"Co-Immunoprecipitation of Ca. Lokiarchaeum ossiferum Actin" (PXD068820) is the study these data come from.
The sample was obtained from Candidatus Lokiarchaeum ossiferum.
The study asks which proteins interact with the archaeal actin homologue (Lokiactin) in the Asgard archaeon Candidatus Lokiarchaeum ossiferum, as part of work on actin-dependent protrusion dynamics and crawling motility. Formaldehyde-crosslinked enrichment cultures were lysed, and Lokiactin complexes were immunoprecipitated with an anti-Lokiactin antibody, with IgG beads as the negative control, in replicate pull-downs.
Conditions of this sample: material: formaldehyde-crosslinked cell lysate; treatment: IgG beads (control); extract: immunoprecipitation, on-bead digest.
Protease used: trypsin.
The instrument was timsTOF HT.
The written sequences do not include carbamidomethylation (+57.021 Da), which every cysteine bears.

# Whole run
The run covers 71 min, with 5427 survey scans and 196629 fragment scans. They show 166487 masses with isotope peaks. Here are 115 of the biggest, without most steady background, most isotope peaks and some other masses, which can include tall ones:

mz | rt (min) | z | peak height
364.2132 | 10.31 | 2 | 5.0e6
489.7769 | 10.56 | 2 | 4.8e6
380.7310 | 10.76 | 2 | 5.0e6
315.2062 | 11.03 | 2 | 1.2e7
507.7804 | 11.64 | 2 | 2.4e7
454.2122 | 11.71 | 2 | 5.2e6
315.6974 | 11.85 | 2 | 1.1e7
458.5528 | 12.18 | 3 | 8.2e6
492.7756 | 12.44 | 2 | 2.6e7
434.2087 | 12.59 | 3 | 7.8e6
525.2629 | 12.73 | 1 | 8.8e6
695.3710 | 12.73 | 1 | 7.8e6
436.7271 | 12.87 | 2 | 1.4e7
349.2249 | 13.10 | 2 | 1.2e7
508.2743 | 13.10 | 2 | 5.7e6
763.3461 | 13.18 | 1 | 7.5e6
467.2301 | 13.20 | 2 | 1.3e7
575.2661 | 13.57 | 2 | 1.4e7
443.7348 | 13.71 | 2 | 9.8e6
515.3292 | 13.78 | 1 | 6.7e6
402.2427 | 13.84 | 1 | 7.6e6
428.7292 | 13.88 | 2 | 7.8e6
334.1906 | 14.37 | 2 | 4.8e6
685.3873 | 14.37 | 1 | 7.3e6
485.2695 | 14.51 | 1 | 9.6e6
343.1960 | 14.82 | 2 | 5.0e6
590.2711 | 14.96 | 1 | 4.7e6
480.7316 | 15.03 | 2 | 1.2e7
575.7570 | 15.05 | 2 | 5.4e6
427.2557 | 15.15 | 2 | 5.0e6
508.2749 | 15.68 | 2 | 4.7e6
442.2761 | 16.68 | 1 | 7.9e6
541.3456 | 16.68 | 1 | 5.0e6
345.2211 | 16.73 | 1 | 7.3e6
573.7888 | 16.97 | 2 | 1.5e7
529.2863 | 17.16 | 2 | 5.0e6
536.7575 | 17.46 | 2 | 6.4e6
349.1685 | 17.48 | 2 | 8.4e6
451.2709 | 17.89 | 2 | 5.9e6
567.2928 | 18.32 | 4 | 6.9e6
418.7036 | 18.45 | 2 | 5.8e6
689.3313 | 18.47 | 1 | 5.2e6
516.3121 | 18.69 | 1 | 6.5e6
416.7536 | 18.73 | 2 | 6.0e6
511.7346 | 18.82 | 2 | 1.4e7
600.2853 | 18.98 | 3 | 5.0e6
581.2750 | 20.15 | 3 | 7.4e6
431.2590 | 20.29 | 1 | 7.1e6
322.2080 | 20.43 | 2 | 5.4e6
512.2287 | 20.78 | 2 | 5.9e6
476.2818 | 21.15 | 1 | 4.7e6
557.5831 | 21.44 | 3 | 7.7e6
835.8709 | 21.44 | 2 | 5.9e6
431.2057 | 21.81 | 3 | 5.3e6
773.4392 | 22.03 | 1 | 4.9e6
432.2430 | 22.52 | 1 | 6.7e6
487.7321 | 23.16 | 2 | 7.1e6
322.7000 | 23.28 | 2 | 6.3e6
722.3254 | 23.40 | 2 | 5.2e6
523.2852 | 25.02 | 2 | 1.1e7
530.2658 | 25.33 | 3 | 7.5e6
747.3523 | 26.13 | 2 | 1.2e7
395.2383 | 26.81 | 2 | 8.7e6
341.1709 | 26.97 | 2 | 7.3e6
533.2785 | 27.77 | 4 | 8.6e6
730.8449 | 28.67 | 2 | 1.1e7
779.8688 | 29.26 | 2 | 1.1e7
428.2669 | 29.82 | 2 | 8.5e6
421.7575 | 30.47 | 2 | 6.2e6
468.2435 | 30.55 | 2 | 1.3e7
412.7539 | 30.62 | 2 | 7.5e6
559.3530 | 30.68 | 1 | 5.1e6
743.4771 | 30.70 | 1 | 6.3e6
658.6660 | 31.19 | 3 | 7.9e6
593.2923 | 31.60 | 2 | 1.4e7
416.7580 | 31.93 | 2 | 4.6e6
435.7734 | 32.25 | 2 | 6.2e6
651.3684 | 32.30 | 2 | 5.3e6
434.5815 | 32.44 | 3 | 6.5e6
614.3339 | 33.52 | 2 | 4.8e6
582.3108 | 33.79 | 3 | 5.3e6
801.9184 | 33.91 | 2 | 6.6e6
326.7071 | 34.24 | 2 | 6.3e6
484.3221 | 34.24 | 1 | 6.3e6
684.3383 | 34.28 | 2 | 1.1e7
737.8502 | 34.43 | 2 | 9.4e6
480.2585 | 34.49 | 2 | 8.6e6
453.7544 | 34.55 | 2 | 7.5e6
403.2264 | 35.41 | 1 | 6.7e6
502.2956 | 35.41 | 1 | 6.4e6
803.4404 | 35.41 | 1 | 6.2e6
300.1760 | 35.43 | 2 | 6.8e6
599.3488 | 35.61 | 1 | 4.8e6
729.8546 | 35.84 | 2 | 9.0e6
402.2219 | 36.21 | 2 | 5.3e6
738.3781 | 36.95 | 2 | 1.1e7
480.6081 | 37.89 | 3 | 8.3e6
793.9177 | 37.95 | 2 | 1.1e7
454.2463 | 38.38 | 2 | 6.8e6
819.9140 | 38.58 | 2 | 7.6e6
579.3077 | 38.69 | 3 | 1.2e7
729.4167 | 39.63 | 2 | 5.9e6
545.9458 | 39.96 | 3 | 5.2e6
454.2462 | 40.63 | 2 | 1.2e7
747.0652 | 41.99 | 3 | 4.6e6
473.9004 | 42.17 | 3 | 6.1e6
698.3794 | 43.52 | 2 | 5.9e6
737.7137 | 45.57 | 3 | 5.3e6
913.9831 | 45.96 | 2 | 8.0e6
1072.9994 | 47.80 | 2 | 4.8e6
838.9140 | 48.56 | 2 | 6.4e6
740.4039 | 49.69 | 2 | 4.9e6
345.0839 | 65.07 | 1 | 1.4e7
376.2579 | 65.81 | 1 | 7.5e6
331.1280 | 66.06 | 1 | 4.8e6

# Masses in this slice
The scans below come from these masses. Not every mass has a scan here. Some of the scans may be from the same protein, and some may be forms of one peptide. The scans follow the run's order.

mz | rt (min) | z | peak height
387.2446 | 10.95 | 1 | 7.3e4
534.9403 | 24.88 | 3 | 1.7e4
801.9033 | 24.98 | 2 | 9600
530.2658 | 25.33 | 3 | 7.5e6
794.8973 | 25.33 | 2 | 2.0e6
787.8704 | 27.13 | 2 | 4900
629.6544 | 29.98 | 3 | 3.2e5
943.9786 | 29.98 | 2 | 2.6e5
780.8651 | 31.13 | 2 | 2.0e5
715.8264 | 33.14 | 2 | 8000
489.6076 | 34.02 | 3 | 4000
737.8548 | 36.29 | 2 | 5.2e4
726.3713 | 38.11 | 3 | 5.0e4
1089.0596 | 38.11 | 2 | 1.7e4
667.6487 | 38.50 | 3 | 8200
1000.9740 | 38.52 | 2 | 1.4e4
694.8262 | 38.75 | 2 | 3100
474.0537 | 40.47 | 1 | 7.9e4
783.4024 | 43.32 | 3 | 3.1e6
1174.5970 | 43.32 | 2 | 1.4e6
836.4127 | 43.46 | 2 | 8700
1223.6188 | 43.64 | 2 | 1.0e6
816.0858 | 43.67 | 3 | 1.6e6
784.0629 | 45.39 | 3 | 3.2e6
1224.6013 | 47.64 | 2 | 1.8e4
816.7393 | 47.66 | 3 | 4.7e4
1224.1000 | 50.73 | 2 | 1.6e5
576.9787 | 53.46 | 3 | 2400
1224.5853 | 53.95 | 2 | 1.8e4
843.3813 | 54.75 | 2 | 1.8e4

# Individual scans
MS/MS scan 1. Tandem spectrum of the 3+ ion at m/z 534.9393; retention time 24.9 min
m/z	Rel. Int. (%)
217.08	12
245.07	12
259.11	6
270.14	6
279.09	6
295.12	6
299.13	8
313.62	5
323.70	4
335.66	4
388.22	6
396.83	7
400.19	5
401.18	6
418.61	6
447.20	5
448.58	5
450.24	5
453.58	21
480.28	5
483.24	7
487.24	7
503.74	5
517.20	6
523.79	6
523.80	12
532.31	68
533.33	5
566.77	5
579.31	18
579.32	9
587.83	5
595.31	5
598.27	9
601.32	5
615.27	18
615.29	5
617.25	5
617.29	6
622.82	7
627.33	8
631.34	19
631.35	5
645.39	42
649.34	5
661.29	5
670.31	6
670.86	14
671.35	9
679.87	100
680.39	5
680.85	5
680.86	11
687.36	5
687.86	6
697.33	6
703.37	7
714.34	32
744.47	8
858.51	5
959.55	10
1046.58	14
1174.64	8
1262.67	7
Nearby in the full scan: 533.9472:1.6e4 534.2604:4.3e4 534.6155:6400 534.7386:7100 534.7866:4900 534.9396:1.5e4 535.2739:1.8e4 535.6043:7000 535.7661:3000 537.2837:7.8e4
Peak identities: no assignments
Likeliest peptide: no confident match

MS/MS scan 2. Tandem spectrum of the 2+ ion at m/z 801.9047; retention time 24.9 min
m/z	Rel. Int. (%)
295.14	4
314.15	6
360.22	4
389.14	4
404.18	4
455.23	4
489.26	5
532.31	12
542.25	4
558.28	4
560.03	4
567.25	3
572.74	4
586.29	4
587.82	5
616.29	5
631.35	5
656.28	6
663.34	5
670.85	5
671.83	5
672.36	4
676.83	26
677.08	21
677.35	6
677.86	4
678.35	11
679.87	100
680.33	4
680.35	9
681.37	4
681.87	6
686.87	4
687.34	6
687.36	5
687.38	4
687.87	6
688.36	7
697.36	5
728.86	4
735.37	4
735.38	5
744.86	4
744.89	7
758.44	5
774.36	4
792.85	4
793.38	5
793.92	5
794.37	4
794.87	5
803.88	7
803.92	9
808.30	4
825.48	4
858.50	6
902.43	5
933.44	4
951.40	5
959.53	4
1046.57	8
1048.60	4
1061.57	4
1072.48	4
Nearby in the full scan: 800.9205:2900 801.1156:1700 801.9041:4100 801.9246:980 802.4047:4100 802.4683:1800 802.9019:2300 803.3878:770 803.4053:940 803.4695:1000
Peak identities: no assignments
Likeliest peptide: unidentified

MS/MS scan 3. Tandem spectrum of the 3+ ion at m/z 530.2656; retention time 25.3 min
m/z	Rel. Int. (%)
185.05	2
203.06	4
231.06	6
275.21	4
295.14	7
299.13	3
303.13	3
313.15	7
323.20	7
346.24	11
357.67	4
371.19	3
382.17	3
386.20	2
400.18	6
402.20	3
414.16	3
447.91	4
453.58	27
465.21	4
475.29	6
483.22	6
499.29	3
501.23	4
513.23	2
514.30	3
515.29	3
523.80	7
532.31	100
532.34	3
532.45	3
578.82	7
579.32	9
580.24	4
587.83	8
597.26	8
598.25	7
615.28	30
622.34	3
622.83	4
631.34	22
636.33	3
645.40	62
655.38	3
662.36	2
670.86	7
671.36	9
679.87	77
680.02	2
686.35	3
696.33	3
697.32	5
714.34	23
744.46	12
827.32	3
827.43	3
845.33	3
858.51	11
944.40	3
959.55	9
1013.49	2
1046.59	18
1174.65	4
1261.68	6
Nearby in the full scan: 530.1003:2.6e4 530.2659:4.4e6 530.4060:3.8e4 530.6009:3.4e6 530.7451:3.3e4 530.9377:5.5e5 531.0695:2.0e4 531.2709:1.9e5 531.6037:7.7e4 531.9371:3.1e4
Peak identities:
a2	203.06
b2	231.06
y2	275.21
PSQ internal	313.15
y6 2+	323.20
y3	346.24
LGEA internal	371.19
GEAK internal	386.20
PSQS internal	400.18
STNV internal	402.20
y13 3+	453.58
y4	475.29
PSQST internal	501.23
y5-H2O	514.30
y10 2+	523.80
y5	532.31
y11-H2O 2+	578.82
y11-NH3 2+	579.32
y11 2+	587.83
PSQSTN internal	615.28
y12-H2O 2+	622.34
y12-NH3 2+	622.83
y12 2+	631.34
y6	645.40
y13-H2O 2+	670.86
y13-NH3 2+	671.36
y13 2+	679.87
y7	744.46
b8-H2O	827.32
b8	845.33
y8	858.51
b9	944.40
y9	959.55
y10	1046.59
y11	1174.65
y12	1261.68
Likeliest peptide: DDPSQSTNVLGEAKK - 0.99
Source protein: Immunoglobulin G-binding protein A (spa, P38507, Staphylococcus aureus), a common contaminant

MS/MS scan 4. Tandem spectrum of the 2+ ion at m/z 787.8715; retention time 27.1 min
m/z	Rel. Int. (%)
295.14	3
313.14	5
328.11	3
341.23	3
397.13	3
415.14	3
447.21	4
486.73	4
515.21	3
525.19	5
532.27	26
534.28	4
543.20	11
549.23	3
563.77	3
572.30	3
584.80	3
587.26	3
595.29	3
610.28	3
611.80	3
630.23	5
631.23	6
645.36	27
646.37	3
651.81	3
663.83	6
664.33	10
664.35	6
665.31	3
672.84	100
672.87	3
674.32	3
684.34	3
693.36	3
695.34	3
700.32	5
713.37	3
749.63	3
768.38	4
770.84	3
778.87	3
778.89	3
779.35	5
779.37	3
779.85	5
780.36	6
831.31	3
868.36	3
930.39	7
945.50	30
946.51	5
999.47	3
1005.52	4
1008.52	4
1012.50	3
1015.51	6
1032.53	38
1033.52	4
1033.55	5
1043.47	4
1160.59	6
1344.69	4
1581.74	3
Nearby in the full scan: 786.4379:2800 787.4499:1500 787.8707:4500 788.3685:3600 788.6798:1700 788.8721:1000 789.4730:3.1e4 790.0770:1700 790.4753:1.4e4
Peak identities: no assignments
Likeliest peptide: none found

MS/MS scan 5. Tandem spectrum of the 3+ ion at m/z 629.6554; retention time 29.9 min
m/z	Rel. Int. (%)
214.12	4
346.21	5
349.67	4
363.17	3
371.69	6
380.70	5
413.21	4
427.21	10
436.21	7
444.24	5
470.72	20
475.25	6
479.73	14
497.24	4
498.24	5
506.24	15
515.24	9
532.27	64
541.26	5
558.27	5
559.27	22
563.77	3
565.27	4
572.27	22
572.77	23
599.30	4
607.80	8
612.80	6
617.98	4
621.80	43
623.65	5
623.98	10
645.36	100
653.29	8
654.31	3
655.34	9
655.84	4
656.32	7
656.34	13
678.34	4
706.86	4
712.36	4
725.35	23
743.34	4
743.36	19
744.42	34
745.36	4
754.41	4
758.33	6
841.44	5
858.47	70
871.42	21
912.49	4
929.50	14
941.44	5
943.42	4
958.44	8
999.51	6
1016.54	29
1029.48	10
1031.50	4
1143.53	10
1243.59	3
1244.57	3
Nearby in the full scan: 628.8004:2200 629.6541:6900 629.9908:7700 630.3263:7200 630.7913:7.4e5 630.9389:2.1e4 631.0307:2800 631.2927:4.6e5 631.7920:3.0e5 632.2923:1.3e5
Peak identities:
b4-NH3 2+	214.12
y3	346.21
b7-H2O 2+	363.17
b8-H2O 2+	427.21
b8 2+	436.21
b4	444.24
b9-H2O 2+	470.72
y4	475.25
b9 2+	479.73
b10-H2O 2+	506.24
b10 2+	515.24
y5	532.27
b5-H2O	541.26
b5	559.27
b11 2+	572.27
b11 2+ iso1	572.77
y12-NH3 2+	607.80
b12-H2O 2+	612.80
b12 2+	621.80
precursor-H2O 3+	623.65
precursor-NH3 3+	623.98
y6	645.36
y13-H2O 2+	655.84
b6	656.32
b13 2+	678.34
b14 2+	706.86
b7-H2O	725.35
b7	743.36
y7	744.42
y8-NH3	841.44
y8	858.47
b8	871.42
y9-NH3	912.49
y9	929.50
b9	958.44
y10-NH3	999.51
y10	1016.54
b10	1029.48
b11	1143.53
Likeliest peptide: SLKDDPSQSANVLGEAQK - 0.99
Source protein: Immunoglobulin G-binding protein A (spa, P38507, Staphylococcus aureus), a common contaminant

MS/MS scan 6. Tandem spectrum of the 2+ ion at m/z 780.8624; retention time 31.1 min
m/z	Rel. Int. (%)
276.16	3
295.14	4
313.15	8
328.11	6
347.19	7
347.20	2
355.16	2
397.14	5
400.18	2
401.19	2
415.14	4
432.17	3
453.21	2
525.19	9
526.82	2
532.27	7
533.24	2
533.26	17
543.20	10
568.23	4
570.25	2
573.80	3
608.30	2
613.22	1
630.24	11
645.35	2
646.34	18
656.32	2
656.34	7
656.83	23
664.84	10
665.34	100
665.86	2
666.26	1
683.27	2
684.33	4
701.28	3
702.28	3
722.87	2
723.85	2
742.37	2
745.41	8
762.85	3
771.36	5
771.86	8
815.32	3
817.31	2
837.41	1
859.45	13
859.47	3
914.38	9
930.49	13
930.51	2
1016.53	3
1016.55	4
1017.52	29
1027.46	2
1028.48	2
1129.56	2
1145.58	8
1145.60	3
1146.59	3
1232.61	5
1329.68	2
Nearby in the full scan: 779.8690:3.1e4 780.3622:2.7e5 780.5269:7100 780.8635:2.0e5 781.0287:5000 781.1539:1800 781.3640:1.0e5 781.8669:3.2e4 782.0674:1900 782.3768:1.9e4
Peak identities:
y2	276.16
PSQ-H2O internal	295.14
PSQ internal	313.15
b3	328.11
y3	347.20
b4-H2O	397.14
b4	415.14
b5-H2O	525.19
y5	533.26
b5	543.20
y12-NH3 2+	608.30
b6	630.24
y6	646.34
y13-H2O 2+	656.34
y13-NH3 2+	656.83
y13 2+	665.34
b7-H2O	683.27
b7	701.28
y7	745.41
precursor-H2O 2+	771.36
precursor-NH3 2+	771.86
b8	815.32
y8	859.45
b9	914.38
y9	930.49
y10	1017.52
b10	1027.46
y11	1145.58
y12	1232.61
y13	1329.68
Likeliest peptide: DDPSQSANVLGEAQ(+0.98)K picked at isotope +1 - 0.90
Source protein: Immunoglobulin G-binding protein A (spa, P38507, Staphylococcus aureus), a common contaminant

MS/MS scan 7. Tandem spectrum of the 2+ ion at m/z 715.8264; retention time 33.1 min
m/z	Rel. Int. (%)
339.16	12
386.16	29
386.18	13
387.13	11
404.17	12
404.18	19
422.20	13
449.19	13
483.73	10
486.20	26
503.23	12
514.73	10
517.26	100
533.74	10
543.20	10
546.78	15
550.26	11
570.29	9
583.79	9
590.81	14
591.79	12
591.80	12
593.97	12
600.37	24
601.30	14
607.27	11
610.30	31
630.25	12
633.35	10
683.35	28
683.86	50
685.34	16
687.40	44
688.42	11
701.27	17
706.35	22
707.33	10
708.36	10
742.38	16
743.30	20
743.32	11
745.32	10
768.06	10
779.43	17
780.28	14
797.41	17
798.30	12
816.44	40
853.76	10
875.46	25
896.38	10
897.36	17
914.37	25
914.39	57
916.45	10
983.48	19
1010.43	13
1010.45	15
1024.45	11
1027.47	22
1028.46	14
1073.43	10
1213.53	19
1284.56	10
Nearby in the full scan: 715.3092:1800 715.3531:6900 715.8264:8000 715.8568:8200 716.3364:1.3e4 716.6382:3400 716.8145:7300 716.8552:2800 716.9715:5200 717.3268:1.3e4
Peak identities:
y4-H2O	386.16
y4	404.18
y5	517.26
b5	543.20
b6	630.25
b7	701.27
b8-NH3	798.30
b9-H2O	896.38
b9-NH3	897.36
b9	914.39
b10-NH3	1010.45
b10	1027.47
b12	1213.53
b13	1284.56
Likeliest peptide: DDPSQSANVLGEAQ - 0.99
Source protein: Immunoglobulin G-binding protein A (spa, P38507, Staphylococcus aureus), a common contaminant

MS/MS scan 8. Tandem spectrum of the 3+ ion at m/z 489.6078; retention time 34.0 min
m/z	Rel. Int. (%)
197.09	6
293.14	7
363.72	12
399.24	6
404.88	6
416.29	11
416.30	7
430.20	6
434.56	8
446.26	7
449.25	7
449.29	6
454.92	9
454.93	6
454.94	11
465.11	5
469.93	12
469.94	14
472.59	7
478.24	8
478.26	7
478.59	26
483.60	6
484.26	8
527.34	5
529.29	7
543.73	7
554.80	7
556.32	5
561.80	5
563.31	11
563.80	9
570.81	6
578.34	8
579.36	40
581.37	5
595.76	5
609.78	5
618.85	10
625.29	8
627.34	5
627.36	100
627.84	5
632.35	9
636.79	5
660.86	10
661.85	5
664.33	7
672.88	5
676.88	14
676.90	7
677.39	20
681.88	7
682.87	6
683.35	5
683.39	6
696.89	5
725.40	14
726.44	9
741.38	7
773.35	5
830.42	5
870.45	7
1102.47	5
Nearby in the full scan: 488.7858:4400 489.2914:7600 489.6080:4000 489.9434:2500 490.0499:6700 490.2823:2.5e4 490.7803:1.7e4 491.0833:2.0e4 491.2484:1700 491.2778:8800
Peak identities:
b2-NH3	197.09
y5 2+	363.72
LRE internal	399.24
y3	416.30
precursor-H2O 3+	483.60
y7-NH3 2+	484.26
y8-H2O 2+	561.80
y8 2+	570.81
y4	579.36
y9-NH3 2+	618.85
y9 2+	627.36
b10 2+	660.86
y10 2+	676.90
y5	726.44
b6	741.38
b7-H2O	870.45
Likeliest peptide: NVLREEFYLRK - 0.99
Source protein: THIF-type NAD/FAD binding fold domain-containing protein (NEF87_002995, A0ABY6HT67)

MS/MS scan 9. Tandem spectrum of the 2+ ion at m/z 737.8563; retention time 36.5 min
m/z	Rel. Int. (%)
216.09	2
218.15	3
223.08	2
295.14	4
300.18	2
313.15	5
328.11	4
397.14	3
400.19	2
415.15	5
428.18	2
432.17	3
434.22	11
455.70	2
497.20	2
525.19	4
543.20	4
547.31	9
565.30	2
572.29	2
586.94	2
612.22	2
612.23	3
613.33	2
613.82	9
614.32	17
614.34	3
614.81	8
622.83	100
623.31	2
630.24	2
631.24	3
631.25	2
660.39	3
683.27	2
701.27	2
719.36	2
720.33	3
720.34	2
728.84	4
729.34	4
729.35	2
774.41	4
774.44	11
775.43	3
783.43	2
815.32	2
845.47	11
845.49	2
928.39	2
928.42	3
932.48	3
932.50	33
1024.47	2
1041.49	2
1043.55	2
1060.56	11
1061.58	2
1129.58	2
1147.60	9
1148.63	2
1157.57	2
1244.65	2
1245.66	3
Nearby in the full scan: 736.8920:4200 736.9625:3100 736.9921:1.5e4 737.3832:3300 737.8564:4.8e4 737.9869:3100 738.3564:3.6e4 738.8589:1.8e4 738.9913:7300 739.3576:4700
Peak identities:
y2	218.15
b3	328.11
b4-H2O	397.14
b4	415.15
DPSQ internal	428.18
b5-H2O	525.19
b5	543.20
y11-H2O 2+	565.30
b6-H2O	612.22
y12-H2O 2+	613.82
y12-NH3 2+	614.32
y12 2+	622.83
b6	630.24
precursor-H2O 2+	728.84
precursor-NH3 2+	729.34
y8	845.47
y9	932.50
y10-NH3	1043.55
y10	1060.56
y11-H2O	1129.58
y11	1147.60
y12	1244.65
Likeliest peptide: DDPSQSTNVLGE(+14.02)AK - 0.35
Source protein: Immunoglobulin G-binding protein A (spa, P38507, Staphylococcus aureus), a common contaminant, if the peptide is right

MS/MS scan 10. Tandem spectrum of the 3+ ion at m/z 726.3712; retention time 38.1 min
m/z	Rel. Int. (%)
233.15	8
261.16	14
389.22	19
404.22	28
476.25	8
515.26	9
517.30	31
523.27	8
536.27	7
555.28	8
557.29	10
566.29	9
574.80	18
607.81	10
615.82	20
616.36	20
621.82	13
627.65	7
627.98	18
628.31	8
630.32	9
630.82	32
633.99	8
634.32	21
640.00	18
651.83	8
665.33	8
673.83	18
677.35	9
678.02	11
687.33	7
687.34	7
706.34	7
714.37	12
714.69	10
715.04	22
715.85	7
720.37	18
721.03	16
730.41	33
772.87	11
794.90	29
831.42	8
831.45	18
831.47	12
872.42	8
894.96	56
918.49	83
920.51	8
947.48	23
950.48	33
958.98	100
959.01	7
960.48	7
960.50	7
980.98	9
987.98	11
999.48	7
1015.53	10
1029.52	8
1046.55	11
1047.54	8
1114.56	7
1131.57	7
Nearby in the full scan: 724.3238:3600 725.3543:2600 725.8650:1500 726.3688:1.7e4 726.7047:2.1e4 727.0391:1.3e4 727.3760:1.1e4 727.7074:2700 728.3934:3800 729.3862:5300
Peak identities:
b2	261.16
b3	389.22
y4	404.22
b4	476.25
y10-NH3 2+	515.26
y5	517.30
b10-H2O 2+	557.29
b10 2+	566.29
y12 2+	615.82
y6	616.36
b11 2+	630.32
b12-NH3 2+	665.33
b12 2+	673.83
y19 3+	677.35
b13-NH3 2+	715.85
precursor-H2O 3+	720.37
y7	730.41
b14-NH3 2+	772.87
y15 2+	794.90
y8	831.45
y17 2+	894.96
y9	918.49
b8	947.48
y18-NH3 2+	950.48
y18 2+	958.98
y19 2+	1015.53
y10-NH3	1029.52
y10	1046.55
b10-NH3	1114.56
b10	1131.57
Likeliest peptide: FIQSLKDDPSQSTNVLGEAK - 0.99
Source protein: Immunoglobulin G-binding protein A (spa, P38507, Staphylococcus aureus), a common contaminant

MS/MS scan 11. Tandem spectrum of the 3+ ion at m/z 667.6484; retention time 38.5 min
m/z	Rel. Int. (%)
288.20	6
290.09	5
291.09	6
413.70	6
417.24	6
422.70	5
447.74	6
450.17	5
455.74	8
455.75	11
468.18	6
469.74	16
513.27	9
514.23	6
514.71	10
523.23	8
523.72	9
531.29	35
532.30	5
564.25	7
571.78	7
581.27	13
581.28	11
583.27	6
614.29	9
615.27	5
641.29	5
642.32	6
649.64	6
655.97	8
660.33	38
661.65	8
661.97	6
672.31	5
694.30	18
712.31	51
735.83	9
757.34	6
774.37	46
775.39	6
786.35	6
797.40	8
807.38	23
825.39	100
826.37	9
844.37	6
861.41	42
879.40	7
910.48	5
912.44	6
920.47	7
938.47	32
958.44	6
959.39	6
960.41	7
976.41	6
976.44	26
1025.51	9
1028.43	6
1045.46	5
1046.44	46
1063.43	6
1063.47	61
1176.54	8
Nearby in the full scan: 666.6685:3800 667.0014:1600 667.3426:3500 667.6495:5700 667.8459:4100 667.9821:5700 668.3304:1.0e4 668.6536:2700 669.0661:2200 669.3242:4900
Peak identities:
y2	288.20
y3	417.24
y7-NH3 2+	422.70
b4-H2O	450.17
b4	468.18
b8 2+	469.74
b9 2+	513.27
y9-H2O 2+	523.23
y9-NH3 2+	523.72
y4	531.29
b5-NH3	564.25
b5	581.27
b11 2+	614.29
y5-H2O	642.32
y5	660.33
precursor-H2O 3+	661.65
precursor-NH3 3+	661.97
b6-H2O	694.30
b6	712.31
b13 2+	735.83
y6-NH3	757.34
y6	774.37
a7	797.40
b7-H2O	807.38
b7	825.39
y7-NH3	844.37
y7	861.41
a8	910.48
b8-H2O	920.47
b8	938.47
y8-H2O	958.44
y8-NH3	959.39
y8	976.44
b9	1025.51
y9-H2O	1045.46
y9-NH3	1046.44
y9	1063.47
y10	1176.54
Likeliest peptide: ENSHIMLISDSNENELR - 0.99
Source protein: AbrB/MazE/SpoVT family DNA-binding domain-containing protein (NEF87_003652, A0ABY6HX04)

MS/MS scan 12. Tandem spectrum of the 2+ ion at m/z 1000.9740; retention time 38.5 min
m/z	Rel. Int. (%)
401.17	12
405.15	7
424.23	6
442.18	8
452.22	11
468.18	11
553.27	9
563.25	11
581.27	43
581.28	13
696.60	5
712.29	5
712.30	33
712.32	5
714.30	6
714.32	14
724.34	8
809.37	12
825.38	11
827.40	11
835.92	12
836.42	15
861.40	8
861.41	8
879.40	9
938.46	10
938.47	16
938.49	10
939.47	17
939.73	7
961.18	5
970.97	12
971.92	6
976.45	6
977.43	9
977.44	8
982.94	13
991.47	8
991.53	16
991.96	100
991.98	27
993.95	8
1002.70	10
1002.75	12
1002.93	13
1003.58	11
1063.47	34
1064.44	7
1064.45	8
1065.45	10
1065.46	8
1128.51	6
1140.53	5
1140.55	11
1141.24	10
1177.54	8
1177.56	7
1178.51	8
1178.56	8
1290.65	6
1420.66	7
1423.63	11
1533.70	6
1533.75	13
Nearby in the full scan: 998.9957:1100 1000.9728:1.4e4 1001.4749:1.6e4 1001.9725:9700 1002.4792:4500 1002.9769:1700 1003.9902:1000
The same neutral mass as scan 11, in a different charge state and at about the same time. Recurring here: that scan's b4, b5, b6, b7, b8, y7, y8 and y9.
Peak identities:
NSHI internal	452.22
b4	468.18
a5	553.27
b5-H2O	563.25
b5	581.27
b6	712.30
b7	825.38
y14-NH3 2+	827.40
y14 2+	835.92
y14 2+ iso1	836.42
y7	861.41
b8	938.47
b8 iso1	939.47
y8	976.45
precursor-H2O 2+	991.96
y9	1063.47
b10	1140.53
y12	1420.66
y13	1533.75
Likeliest peptide: ENSHIMLISDSNENELR - 0.99
Source protein: AbrB/MazE/SpoVT family DNA-binding domain-containing protein (NEF87_003652, A0ABY6HX04)

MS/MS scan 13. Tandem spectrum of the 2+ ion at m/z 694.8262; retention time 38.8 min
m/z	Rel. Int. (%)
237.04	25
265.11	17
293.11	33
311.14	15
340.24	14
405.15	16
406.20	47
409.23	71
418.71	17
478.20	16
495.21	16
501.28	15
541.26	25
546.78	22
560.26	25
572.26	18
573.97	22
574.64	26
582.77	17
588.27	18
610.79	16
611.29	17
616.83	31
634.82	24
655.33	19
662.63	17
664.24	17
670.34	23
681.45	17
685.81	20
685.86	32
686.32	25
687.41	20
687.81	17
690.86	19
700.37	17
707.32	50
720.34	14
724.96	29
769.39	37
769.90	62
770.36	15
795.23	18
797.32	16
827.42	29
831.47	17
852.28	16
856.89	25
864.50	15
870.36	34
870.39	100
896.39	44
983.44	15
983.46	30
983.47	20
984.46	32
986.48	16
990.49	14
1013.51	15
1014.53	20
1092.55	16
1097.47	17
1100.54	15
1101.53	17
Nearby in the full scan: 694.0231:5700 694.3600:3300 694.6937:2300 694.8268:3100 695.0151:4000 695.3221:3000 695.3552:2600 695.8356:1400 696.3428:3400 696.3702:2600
Peak identities:
a2	265.11
b3	406.20
b4-H2O	501.28
precursor-NH3 2+	686.32
y6	707.32
y7	870.39
y8	983.46
b8	984.46
Likeliest peptide: EYIIYNGMTER - 0.90
Source protein: THIF-type NAD/FAD binding fold domain-containing protein (NEF87_002995, A0ABY6HT67)

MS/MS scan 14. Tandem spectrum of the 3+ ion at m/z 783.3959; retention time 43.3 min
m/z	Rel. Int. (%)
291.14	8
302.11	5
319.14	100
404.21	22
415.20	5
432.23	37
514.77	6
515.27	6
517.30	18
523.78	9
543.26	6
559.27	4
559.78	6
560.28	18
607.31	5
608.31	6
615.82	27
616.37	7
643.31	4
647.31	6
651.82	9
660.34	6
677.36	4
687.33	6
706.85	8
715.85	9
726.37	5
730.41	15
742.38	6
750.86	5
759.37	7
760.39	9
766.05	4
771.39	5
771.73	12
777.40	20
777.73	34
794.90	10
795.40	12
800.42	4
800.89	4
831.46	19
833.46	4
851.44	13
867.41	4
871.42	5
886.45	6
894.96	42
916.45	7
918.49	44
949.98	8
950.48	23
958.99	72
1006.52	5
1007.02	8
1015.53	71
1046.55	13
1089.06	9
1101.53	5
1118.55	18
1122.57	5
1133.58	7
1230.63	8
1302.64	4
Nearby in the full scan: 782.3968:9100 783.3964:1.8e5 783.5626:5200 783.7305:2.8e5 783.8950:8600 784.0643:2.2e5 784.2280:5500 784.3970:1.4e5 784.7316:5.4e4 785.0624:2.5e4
Relative to scan 10, the neutral mass is about 171.07 Da heavier. Recurring here: that scan's y9, y10, y12 2+, y15 2+, y17 2+, y18 2+, y19 2+ and y19 3+. Shifted by that mass: scan 10's b2 to 432.23 (b4 here), b3 to 560.28 (b5 here), b4 to 647.31 (b6 here), b8 to 1118.55 (b10 here), b10 to 1302.64 (b12 here).
Peak identities:
a3	291.14
b3-NH3	302.11
b3	319.14
y4	404.21
b4-NH3	415.20
b4	432.23
y10-H2O 2+	514.77
y10-NH3 2+	515.27
y5	517.30
y10 2+	523.78
b5-NH3	543.26
b10 2+	559.78
b5	560.28
y12-NH3 2+	607.31
b11 2+	608.31
y12 2+	615.82
y6	616.37
b12-NH3 2+	643.31
b6	647.31
b12 2+	651.82
y19 3+	677.36
b13-H2O 2+	706.85
b13 2+	715.85
y20 3+	726.37
y7	730.41
b14 2+	759.37
precursor-H2O 3+	777.40
precursor-NH3 3+	777.73
y15 2+	794.90
y15 2+ iso1	795.40
b15-H2O 2+	800.89
y8	831.46
y16 2+	851.44
y17 2+	894.96
b17 2+	916.45
y9	918.49
y18-H2O 2+	949.98
y18-NH3 2+	950.48
y18 2+	958.99
y19-H2O 2+	1006.52
y19-NH3 2+	1007.02
y19 2+	1015.53
y10	1046.55
y20 2+	1089.06
b10	1118.55
y11	1133.58
y12	1230.63
b12	1302.64
Likeliest peptide: NGFIQSLKDDPSQSTNVLGEAK - 0.99
Source protein: Immunoglobulin G-binding protein A (spa, P38507, Staphylococcus aureus), a common contaminant

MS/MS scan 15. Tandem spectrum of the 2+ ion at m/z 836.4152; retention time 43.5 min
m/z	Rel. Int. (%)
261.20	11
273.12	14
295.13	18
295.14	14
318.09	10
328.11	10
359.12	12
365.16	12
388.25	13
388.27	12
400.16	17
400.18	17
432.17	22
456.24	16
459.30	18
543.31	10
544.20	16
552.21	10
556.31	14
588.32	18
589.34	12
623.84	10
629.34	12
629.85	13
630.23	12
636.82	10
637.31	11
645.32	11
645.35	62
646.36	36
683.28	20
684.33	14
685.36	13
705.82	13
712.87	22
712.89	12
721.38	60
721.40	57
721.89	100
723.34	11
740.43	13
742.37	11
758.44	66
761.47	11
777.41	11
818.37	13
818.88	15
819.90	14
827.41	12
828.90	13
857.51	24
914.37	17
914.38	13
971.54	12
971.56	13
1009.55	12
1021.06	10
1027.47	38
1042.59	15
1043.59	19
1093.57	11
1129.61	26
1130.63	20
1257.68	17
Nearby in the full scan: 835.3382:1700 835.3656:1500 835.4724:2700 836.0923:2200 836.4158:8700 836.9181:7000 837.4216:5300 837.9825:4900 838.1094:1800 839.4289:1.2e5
Relative to scan 7, the neutral mass is about 241.18 Da heavier. Shared peaks include scan 7's b6, b9 and b10. Shifted by that mass: that scan's y4 to 645.35 (y6 here), y5 to 758.44 (y7 here).
Peak identities:
SAN internal	273.12
b3	328.11
PSQS internal	400.18
y4	459.30
y11-H2O 2+	556.31
y12 2+	629.34
b6	630.23
y6	645.35
y14-NH3 2+	712.87
y14 2+	721.38
y7-H2O	740.43
y7	758.44
precursor-H2O 2+	827.41
y8	857.51
b9	914.38
y9	971.54
b10	1027.47
y10	1042.59
y10 iso1	1043.59
y11	1129.61
y12	1257.68
Likeliest peptide: DDPSQSANVLGEAQKL - 0.99
Source protein: Immunoglobulin G-binding protein A (spa, P38507, Staphylococcus aureus), a common contaminant

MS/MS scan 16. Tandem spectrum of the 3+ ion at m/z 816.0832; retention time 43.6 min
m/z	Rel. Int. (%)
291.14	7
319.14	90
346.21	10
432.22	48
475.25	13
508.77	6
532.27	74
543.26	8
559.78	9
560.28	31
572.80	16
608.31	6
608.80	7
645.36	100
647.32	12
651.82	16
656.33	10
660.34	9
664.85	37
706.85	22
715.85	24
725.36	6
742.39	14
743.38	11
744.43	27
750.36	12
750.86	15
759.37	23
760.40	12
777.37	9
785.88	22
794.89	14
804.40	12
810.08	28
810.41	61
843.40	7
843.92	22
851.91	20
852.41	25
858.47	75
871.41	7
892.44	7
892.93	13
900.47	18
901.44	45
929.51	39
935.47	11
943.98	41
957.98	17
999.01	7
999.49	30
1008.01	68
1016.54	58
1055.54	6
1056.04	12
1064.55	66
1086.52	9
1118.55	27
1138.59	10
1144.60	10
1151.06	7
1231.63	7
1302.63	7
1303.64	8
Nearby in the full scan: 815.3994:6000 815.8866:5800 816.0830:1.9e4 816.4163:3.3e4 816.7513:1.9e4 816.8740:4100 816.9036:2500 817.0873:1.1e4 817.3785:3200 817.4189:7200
Compared with scan 5, this peptide measures about 559.28 Da heavier. Recurring here: that scan's y3, y4, y5, y6, y7, y8, y9 and y10. Shifted by that mass, divided by the ion's charge: that scan's b5 to 1118.55 (b10 here), b7 to 1302.63 (b12 here), b8 2+ to 715.85 (b13 2+ here), b9 2+ to 759.37 (b14 2+ here), b10 2+ to 794.89 (b15 2+ here).
Peak identities:
a3	291.14
b3	319.14
y3	346.21
b4	432.22
y4	475.25
y10 2+	508.77
y5	532.27
b5-NH3	543.26
b10 2+	559.78
b5	560.28
y11 2+	572.80
b11 2+	608.31
b11 2+ iso1	608.80
y6	645.36
b6	647.32
b12 2+	651.82
y13-NH3 2+	656.33
y13 2+	664.85
b13-H2O 2+	706.85
b13 2+	715.85
b7-H2O	742.39
b7-NH3	743.38
y7	744.43
b14-H2O 2+	750.36
b14-NH3 2+	750.86
b14 2+	759.37
b7	760.40
b15-H2O 2+	785.88
b15 2+	794.89
precursor-H2O 3+	810.08
precursor-NH3 3+	810.41
b16-NH3 2+	843.40
y16 2+	843.92
b16 2+	851.91
b16 2+ iso1	852.41
y8	858.47
b17-H2O 2+	892.44
b17-NH3 2+	892.93
y17 2+	900.47
b17 2+	901.44
y9	929.51
y18-NH3 2+	935.47
y18 2+	943.98
b18 2+	957.98
y19-H2O 2+	999.01
y19 2+	1008.01
y10	1016.54
y20-H2O 2+	1055.54
y20-NH3 2+	1056.04
y20 2+	1064.55
b10	1118.55
y11	1144.60
y12	1231.63
b12	1302.63
b12 iso1	1303.64
Likeliest peptide: NGFIQSLKDDPSQSANVLGEAQK - 0.99
Source protein: Immunoglobulin G-binding protein A (spa, P38507, Staphylococcus aureus), a common contaminant

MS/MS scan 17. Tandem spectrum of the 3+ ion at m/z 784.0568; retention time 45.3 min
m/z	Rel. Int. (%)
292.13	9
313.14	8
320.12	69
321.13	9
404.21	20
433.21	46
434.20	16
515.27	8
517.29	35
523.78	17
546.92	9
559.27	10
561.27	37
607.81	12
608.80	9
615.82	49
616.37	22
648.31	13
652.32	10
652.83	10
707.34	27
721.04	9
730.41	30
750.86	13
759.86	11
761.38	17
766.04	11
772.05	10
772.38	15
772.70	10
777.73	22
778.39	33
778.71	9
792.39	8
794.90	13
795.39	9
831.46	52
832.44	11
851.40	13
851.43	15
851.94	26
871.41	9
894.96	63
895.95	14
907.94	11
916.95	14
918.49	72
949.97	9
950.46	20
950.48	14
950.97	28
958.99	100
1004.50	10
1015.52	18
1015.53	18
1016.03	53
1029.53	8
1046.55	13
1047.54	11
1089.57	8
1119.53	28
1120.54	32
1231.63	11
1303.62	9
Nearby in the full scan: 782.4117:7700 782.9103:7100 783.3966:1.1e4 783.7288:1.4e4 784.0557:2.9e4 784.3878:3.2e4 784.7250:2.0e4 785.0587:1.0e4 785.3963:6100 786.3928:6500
Peak identities:
a3	292.13
b3	320.12
y4	404.21
b4	433.21
y10-NH3 2+	515.27
y5	517.29
y10 2+	523.78
b5	561.27
b11 2+	608.80
y12 2+	615.82
y6	616.37
b6	648.31
b12 2+	652.32
b12 2+ iso1	652.83
b13-H2O 2+	707.34
y7	730.41
b14-H2O 2+	750.86
b14 2+	759.86
b7	761.38
precursor-H2O 3+	777.73
y15 2+	794.90
y8	831.46
y16 2+	851.43
y16 2+ iso1	851.94
y17 2+	894.96
b17-H2O 2+	907.94
b17 2+	916.95
y9	918.49
y18-H2O 2+	949.97
y18-NH3 2+	950.46
y18-H2O 2+ iso1	950.48
y18-NH3 2+ iso1	950.97
y18 2+	958.99
b9	1004.50
y19 2+	1015.53
y19 2+ iso1	1016.03
y10-NH3	1029.53
y10	1046.55
b10	1119.53
b10 iso1	1120.54
b12	1303.62
Likeliest peptide: N(+0.98)GFIQSLKDDPSQSTNVLGEAK picked at isotope +1 - 0.90
Source protein: Immunoglobulin G-binding protein A (spa, P38507, Staphylococcus aureus), a common contaminant

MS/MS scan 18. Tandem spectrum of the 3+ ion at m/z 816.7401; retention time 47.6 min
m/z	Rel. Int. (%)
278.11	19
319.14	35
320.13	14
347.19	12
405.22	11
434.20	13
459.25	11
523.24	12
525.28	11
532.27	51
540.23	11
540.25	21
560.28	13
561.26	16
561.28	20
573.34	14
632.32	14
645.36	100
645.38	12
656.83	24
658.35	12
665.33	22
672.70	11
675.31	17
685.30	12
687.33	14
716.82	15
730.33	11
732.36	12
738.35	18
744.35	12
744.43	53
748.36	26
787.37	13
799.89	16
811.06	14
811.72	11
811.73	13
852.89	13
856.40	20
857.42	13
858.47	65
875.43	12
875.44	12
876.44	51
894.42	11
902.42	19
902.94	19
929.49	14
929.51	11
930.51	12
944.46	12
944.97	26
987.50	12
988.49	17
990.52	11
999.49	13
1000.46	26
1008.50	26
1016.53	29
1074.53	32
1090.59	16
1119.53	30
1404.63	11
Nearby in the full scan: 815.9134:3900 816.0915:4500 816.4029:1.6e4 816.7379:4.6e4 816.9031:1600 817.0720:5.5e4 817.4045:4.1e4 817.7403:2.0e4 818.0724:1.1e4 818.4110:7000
Compared with scan 16, the neutral mass is about 1.97 Da heavier. Shared peaks include scan 16's y5, y6, y7, y8, y9 and y10. Moved by the same mass, divided by the ion's charge: scan 16's b13 2+ to 716.82, b16 2+ to 852.89, b17 2+ to 902.42.
Peak identities:
b3	320.13
y5	532.27
b10 2+	560.28
b5	561.26
y6	645.36
y13-NH3 2+	656.83
y13 2+	665.33
b13 2+	716.82
b7-NH3	744.35
y7	744.43
precursor-NH3 3+	811.06
b16 2+	852.89
y8	858.47
b17 2+	902.42
y9	929.51
y9 iso1	930.51
y18 2+	944.46
y19-H2O 2+	999.49
y19 2+	1008.50
y10	1016.53
b10	1119.53
Likeliest peptide: N(+0.98)GFIQSLKDDPSQ(+0.98)SANVLGEAQK - 0.90
Source protein: Immunoglobulin G-binding protein A (spa, P38507, Staphylococcus aureus), a common contaminant

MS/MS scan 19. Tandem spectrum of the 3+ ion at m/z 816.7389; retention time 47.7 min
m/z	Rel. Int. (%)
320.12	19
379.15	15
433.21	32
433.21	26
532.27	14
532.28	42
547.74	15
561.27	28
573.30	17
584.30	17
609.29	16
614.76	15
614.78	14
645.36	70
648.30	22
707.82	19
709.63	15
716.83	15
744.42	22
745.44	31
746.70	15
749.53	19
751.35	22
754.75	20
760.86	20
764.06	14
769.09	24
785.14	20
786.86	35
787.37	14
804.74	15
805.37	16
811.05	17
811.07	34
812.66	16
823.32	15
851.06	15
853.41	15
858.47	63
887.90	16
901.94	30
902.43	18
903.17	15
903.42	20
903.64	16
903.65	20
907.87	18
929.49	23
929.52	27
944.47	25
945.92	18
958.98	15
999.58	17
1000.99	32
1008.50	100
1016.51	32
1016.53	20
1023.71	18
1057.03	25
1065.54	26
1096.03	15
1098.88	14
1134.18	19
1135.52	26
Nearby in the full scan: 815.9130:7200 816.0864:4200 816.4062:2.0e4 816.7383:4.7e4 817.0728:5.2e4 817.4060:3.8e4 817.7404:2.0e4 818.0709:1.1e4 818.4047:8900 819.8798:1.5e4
The same precursor as scan 18 and at about the same time. Shared peaks include that scan's y5, y6, y7, y8, y9, y10, y18 2+ and y19 2+.
Peak identities:
b4	433.21
y5	532.28
b5	561.27
y11 2+	573.30
y6	645.36
b6	648.30
b13-H2O 2+	707.82
b13 2+	716.83
y7	744.42
b14-H2O 2+	751.35
b15-H2O 2+	786.86
b15-NH3 2+	787.37
precursor-NH3 3+	811.05
y8	858.47
b17 2+	902.43
y9	929.49
y18 2+	944.47
b18 2+	958.98
y19 2+	1008.50
y10	1016.53
Likeliest peptide: N(+0.98)GFIQSLKDDPSQ(+0.98)SANVLGEAQK - 0.85
Source protein: Immunoglobulin G-binding protein A (spa, P38507, Staphylococcus aureus), a common contaminant

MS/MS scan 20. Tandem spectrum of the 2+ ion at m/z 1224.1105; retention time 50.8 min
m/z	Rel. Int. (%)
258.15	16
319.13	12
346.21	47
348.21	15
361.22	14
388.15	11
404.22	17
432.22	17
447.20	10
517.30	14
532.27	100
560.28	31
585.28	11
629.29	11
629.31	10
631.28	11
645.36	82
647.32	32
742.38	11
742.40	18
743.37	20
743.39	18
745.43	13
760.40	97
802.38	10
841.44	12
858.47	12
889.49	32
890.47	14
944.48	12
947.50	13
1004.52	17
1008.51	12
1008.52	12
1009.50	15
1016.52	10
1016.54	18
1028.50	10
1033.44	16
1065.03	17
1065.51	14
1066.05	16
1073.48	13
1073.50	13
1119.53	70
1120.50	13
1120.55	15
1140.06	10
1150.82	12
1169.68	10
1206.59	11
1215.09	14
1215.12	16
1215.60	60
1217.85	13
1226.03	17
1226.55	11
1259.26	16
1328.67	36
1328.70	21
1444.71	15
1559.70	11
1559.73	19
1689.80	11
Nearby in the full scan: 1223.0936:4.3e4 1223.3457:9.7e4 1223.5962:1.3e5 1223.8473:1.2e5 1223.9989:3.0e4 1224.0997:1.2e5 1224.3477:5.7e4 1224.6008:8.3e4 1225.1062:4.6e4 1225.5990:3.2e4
Peak identities: no assignments
Likeliest peptide: no peptide assigned

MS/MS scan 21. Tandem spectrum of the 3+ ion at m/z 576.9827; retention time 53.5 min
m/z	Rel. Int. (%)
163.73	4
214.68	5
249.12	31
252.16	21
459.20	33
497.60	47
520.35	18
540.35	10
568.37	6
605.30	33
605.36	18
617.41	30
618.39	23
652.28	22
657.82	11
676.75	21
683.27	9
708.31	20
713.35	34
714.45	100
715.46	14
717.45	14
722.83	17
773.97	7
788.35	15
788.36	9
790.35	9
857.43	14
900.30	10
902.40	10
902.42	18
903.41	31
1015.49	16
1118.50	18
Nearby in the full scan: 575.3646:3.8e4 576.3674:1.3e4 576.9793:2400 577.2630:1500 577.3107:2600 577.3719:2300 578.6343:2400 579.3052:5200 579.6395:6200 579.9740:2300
Peak identities:
b4	459.20
y4	520.35
b11 2+	605.30
y5	617.41
y6	714.45
b7	788.36
b8	902.40
b9	1015.49
Likeliest peptide: GYHTSLENLPPILFK - 0.90
Source protein: THIF-type NAD/FAD binding fold domain-containing protein (NEF87_002995, A0ABY6HT67)

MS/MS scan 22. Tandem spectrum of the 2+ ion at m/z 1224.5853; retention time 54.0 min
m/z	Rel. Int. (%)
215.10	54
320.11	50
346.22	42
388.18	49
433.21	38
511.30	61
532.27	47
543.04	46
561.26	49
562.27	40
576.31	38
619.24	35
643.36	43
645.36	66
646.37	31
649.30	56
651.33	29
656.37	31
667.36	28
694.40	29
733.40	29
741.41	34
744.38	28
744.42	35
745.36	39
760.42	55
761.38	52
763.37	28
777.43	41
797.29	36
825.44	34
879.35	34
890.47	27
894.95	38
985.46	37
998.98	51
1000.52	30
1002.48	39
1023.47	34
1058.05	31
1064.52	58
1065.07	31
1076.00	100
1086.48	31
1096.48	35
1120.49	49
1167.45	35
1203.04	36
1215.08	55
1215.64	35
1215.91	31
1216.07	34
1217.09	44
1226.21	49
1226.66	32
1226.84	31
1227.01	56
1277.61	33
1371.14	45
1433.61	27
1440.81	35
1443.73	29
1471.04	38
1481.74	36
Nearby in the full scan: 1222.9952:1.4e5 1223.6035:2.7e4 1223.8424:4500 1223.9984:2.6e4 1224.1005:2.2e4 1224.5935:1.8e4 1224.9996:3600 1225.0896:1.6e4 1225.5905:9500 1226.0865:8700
Peak identities:
b4	433.21
y5	532.27
b5	561.26
y6	645.36
y7	744.42
b7	761.38
precursor-H2O 2+	1215.08
y14	1443.73
Likeliest peptide: N(+0.98)GFIQSLKDDPSQSANVLGEAQK picked at isotope +1 - 0.25 or N(+0.98)GFIQ(+0.98)SLKDDPSQSANVLGEAQK - 0.10 or N(+0.98)GFIQSLKDDPSQSAN(+0.98)VLGEAQK - 0.10
Source protein: Immunoglobulin G-binding protein A (spa, P38507, Staphylococcus aureus), a common contaminant, if the peptide is right

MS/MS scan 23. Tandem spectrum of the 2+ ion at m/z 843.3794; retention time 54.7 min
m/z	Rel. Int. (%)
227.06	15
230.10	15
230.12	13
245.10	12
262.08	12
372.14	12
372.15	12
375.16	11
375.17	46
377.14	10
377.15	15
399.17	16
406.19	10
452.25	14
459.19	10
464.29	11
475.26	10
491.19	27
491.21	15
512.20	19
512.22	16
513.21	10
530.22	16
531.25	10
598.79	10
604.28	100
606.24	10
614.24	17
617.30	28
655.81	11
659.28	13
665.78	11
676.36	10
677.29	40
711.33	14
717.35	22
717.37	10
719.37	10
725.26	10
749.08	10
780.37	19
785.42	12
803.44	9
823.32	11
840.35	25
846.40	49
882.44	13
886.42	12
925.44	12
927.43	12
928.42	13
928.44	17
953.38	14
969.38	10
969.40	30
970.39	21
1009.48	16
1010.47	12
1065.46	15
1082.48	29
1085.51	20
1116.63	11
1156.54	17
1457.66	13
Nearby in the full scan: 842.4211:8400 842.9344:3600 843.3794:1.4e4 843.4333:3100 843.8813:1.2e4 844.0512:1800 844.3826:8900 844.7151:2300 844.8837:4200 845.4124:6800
Peak identities:
b2-NH3	227.06
y2	230.12
M(+15.99)P internal	245.10
b3	372.15
LNM(+15.99) internal	375.17
y3	377.15
b4	459.19
y4	491.19
b5-H2O	512.20
b5	530.22
y5	604.28
b6-H2O	659.28
b6	677.29
y6	717.35
b7-NH3	823.32
b7	840.35
y7	846.40
b8	969.40
y8	1009.48
b9-NH3	1065.46
b9	1082.48
y9	1156.54
Likeliest peptide: DQQSAFYEILNM(+15.99)PN - 0.99
Source protein: Immunoglobulin G-binding protein A (spa, P38507, Staphylococcus aureus), a common contaminant

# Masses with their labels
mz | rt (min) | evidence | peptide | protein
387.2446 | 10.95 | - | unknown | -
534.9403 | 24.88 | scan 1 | unknown | -
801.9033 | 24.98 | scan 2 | unknown | -
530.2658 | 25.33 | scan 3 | DDPSQSTNVLGEAKK | spa of Staphylococcus aureus, a contaminant
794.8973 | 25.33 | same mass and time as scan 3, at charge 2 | DDPSQSTNVLGEAKK | spa of Staphylococcus aureus, a contaminant
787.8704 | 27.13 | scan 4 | unknown | -
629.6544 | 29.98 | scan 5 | SLKDDPSQSANVLGEAQK | spa of Staphylococcus aureus, a contaminant
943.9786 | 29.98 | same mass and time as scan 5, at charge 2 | SLKDDPSQSANVLGEAQK | spa of Staphylococcus aureus, a contaminant
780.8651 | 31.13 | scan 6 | DDPSQSANVLGEAQ(+0.98)K picked at isotope +1 | spa of Staphylococcus aureus, a contaminant
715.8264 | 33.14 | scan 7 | DDPSQSANVLGEAQ | spa of Staphylococcus aureus, a contaminant
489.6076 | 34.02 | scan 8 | NVLREEFYLRK | THIF-type NAD/FAD binding fold domain-containing protein (A0ABY6HT67)
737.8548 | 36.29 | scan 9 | DDPSQSTNVLGE(+14.02)AK (only a guess) | spa of Staphylococcus aureus, a contaminant, if the peptide is right
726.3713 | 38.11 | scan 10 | FIQSLKDDPSQSTNVLGEAK | spa of Staphylococcus aureus, a contaminant
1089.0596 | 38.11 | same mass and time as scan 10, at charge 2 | FIQSLKDDPSQSTNVLGEAK | spa of Staphylococcus aureus, a contaminant
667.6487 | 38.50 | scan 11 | ENSHIMLISDSNENELR | AbrB/MazE/SpoVT family DNA-binding domain-containing protein (A0ABY6HX04)
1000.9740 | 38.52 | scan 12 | ENSHIMLISDSNENELR | AbrB/MazE/SpoVT family DNA-binding domain-containing protein (A0ABY6HX04)
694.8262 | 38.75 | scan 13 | EYIIYNGMTER | THIF-type NAD/FAD binding fold domain-containing protein (A0ABY6HT67)
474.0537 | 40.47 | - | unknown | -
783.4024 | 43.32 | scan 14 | NGFIQSLKDDPSQSTNVLGEAK | spa of Staphylococcus aureus, a contaminant
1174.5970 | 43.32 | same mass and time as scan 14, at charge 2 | NGFIQSLKDDPSQSTNVLGEAK | spa of Staphylococcus aureus, a contaminant
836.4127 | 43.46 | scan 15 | DDPSQSANVLGEAQKL | spa of Staphylococcus aureus, a contaminant
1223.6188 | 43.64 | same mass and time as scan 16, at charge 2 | NGFIQSLKDDPSQSANVLGEAQK | spa of Staphylococcus aureus, a contaminant
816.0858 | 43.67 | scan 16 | NGFIQSLKDDPSQSANVLGEAQK | spa of Staphylococcus aureus, a contaminant
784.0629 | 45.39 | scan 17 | N(+0.98)GFIQSLKDDPSQSTNVLGEAK picked at isotope +1 | spa of Staphylococcus aureus, a contaminant
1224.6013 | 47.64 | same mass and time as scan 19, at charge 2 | N(+0.98)GFIQSLKDDPSQ(+0.98)SANVLGEAQK | spa of Staphylococcus aureus, a contaminant
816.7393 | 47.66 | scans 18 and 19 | N(+0.98)GFIQSLKDDPSQ(+0.98)SANVLGEAQK | spa of Staphylococcus aureus, a contaminant
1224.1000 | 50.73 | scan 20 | unknown | -
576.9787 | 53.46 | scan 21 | GYHTSLENLPPILFK | THIF-type NAD/FAD binding fold domain-containing protein (A0ABY6HT67)
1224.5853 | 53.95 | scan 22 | N(+0.98)GFIQSLKDDPSQSANVLGEAQK picked at isotope +1 (only a guess) | spa of Staphylococcus aureus, a contaminant, if the peptide is right
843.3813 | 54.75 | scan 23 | DQQSAFYEILNM(+15.99)PN | spa of Staphylococcus aureus, a contaminant

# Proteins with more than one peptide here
- Scans 3, 5, 6, 7, 10, 14, 15, 16, 17, 18, 19 and 23: 9 peptides of Immunoglobulin G-binding protein A (spa, P38507, Staphylococcus aureus), a common contaminant. These scans cover residues 62-85, 103-116 and 123-145 of its 508 residues. Scans 9 and 22 may belong here too.
- Scans 8, 13 and 21: 3 peptides of THIF-type NAD/FAD binding fold domain-containing protein (NEF87_002995, A0ABY6HT67). These scans cover residues 109-123, 297-307 and 325-335 of its 407 residues.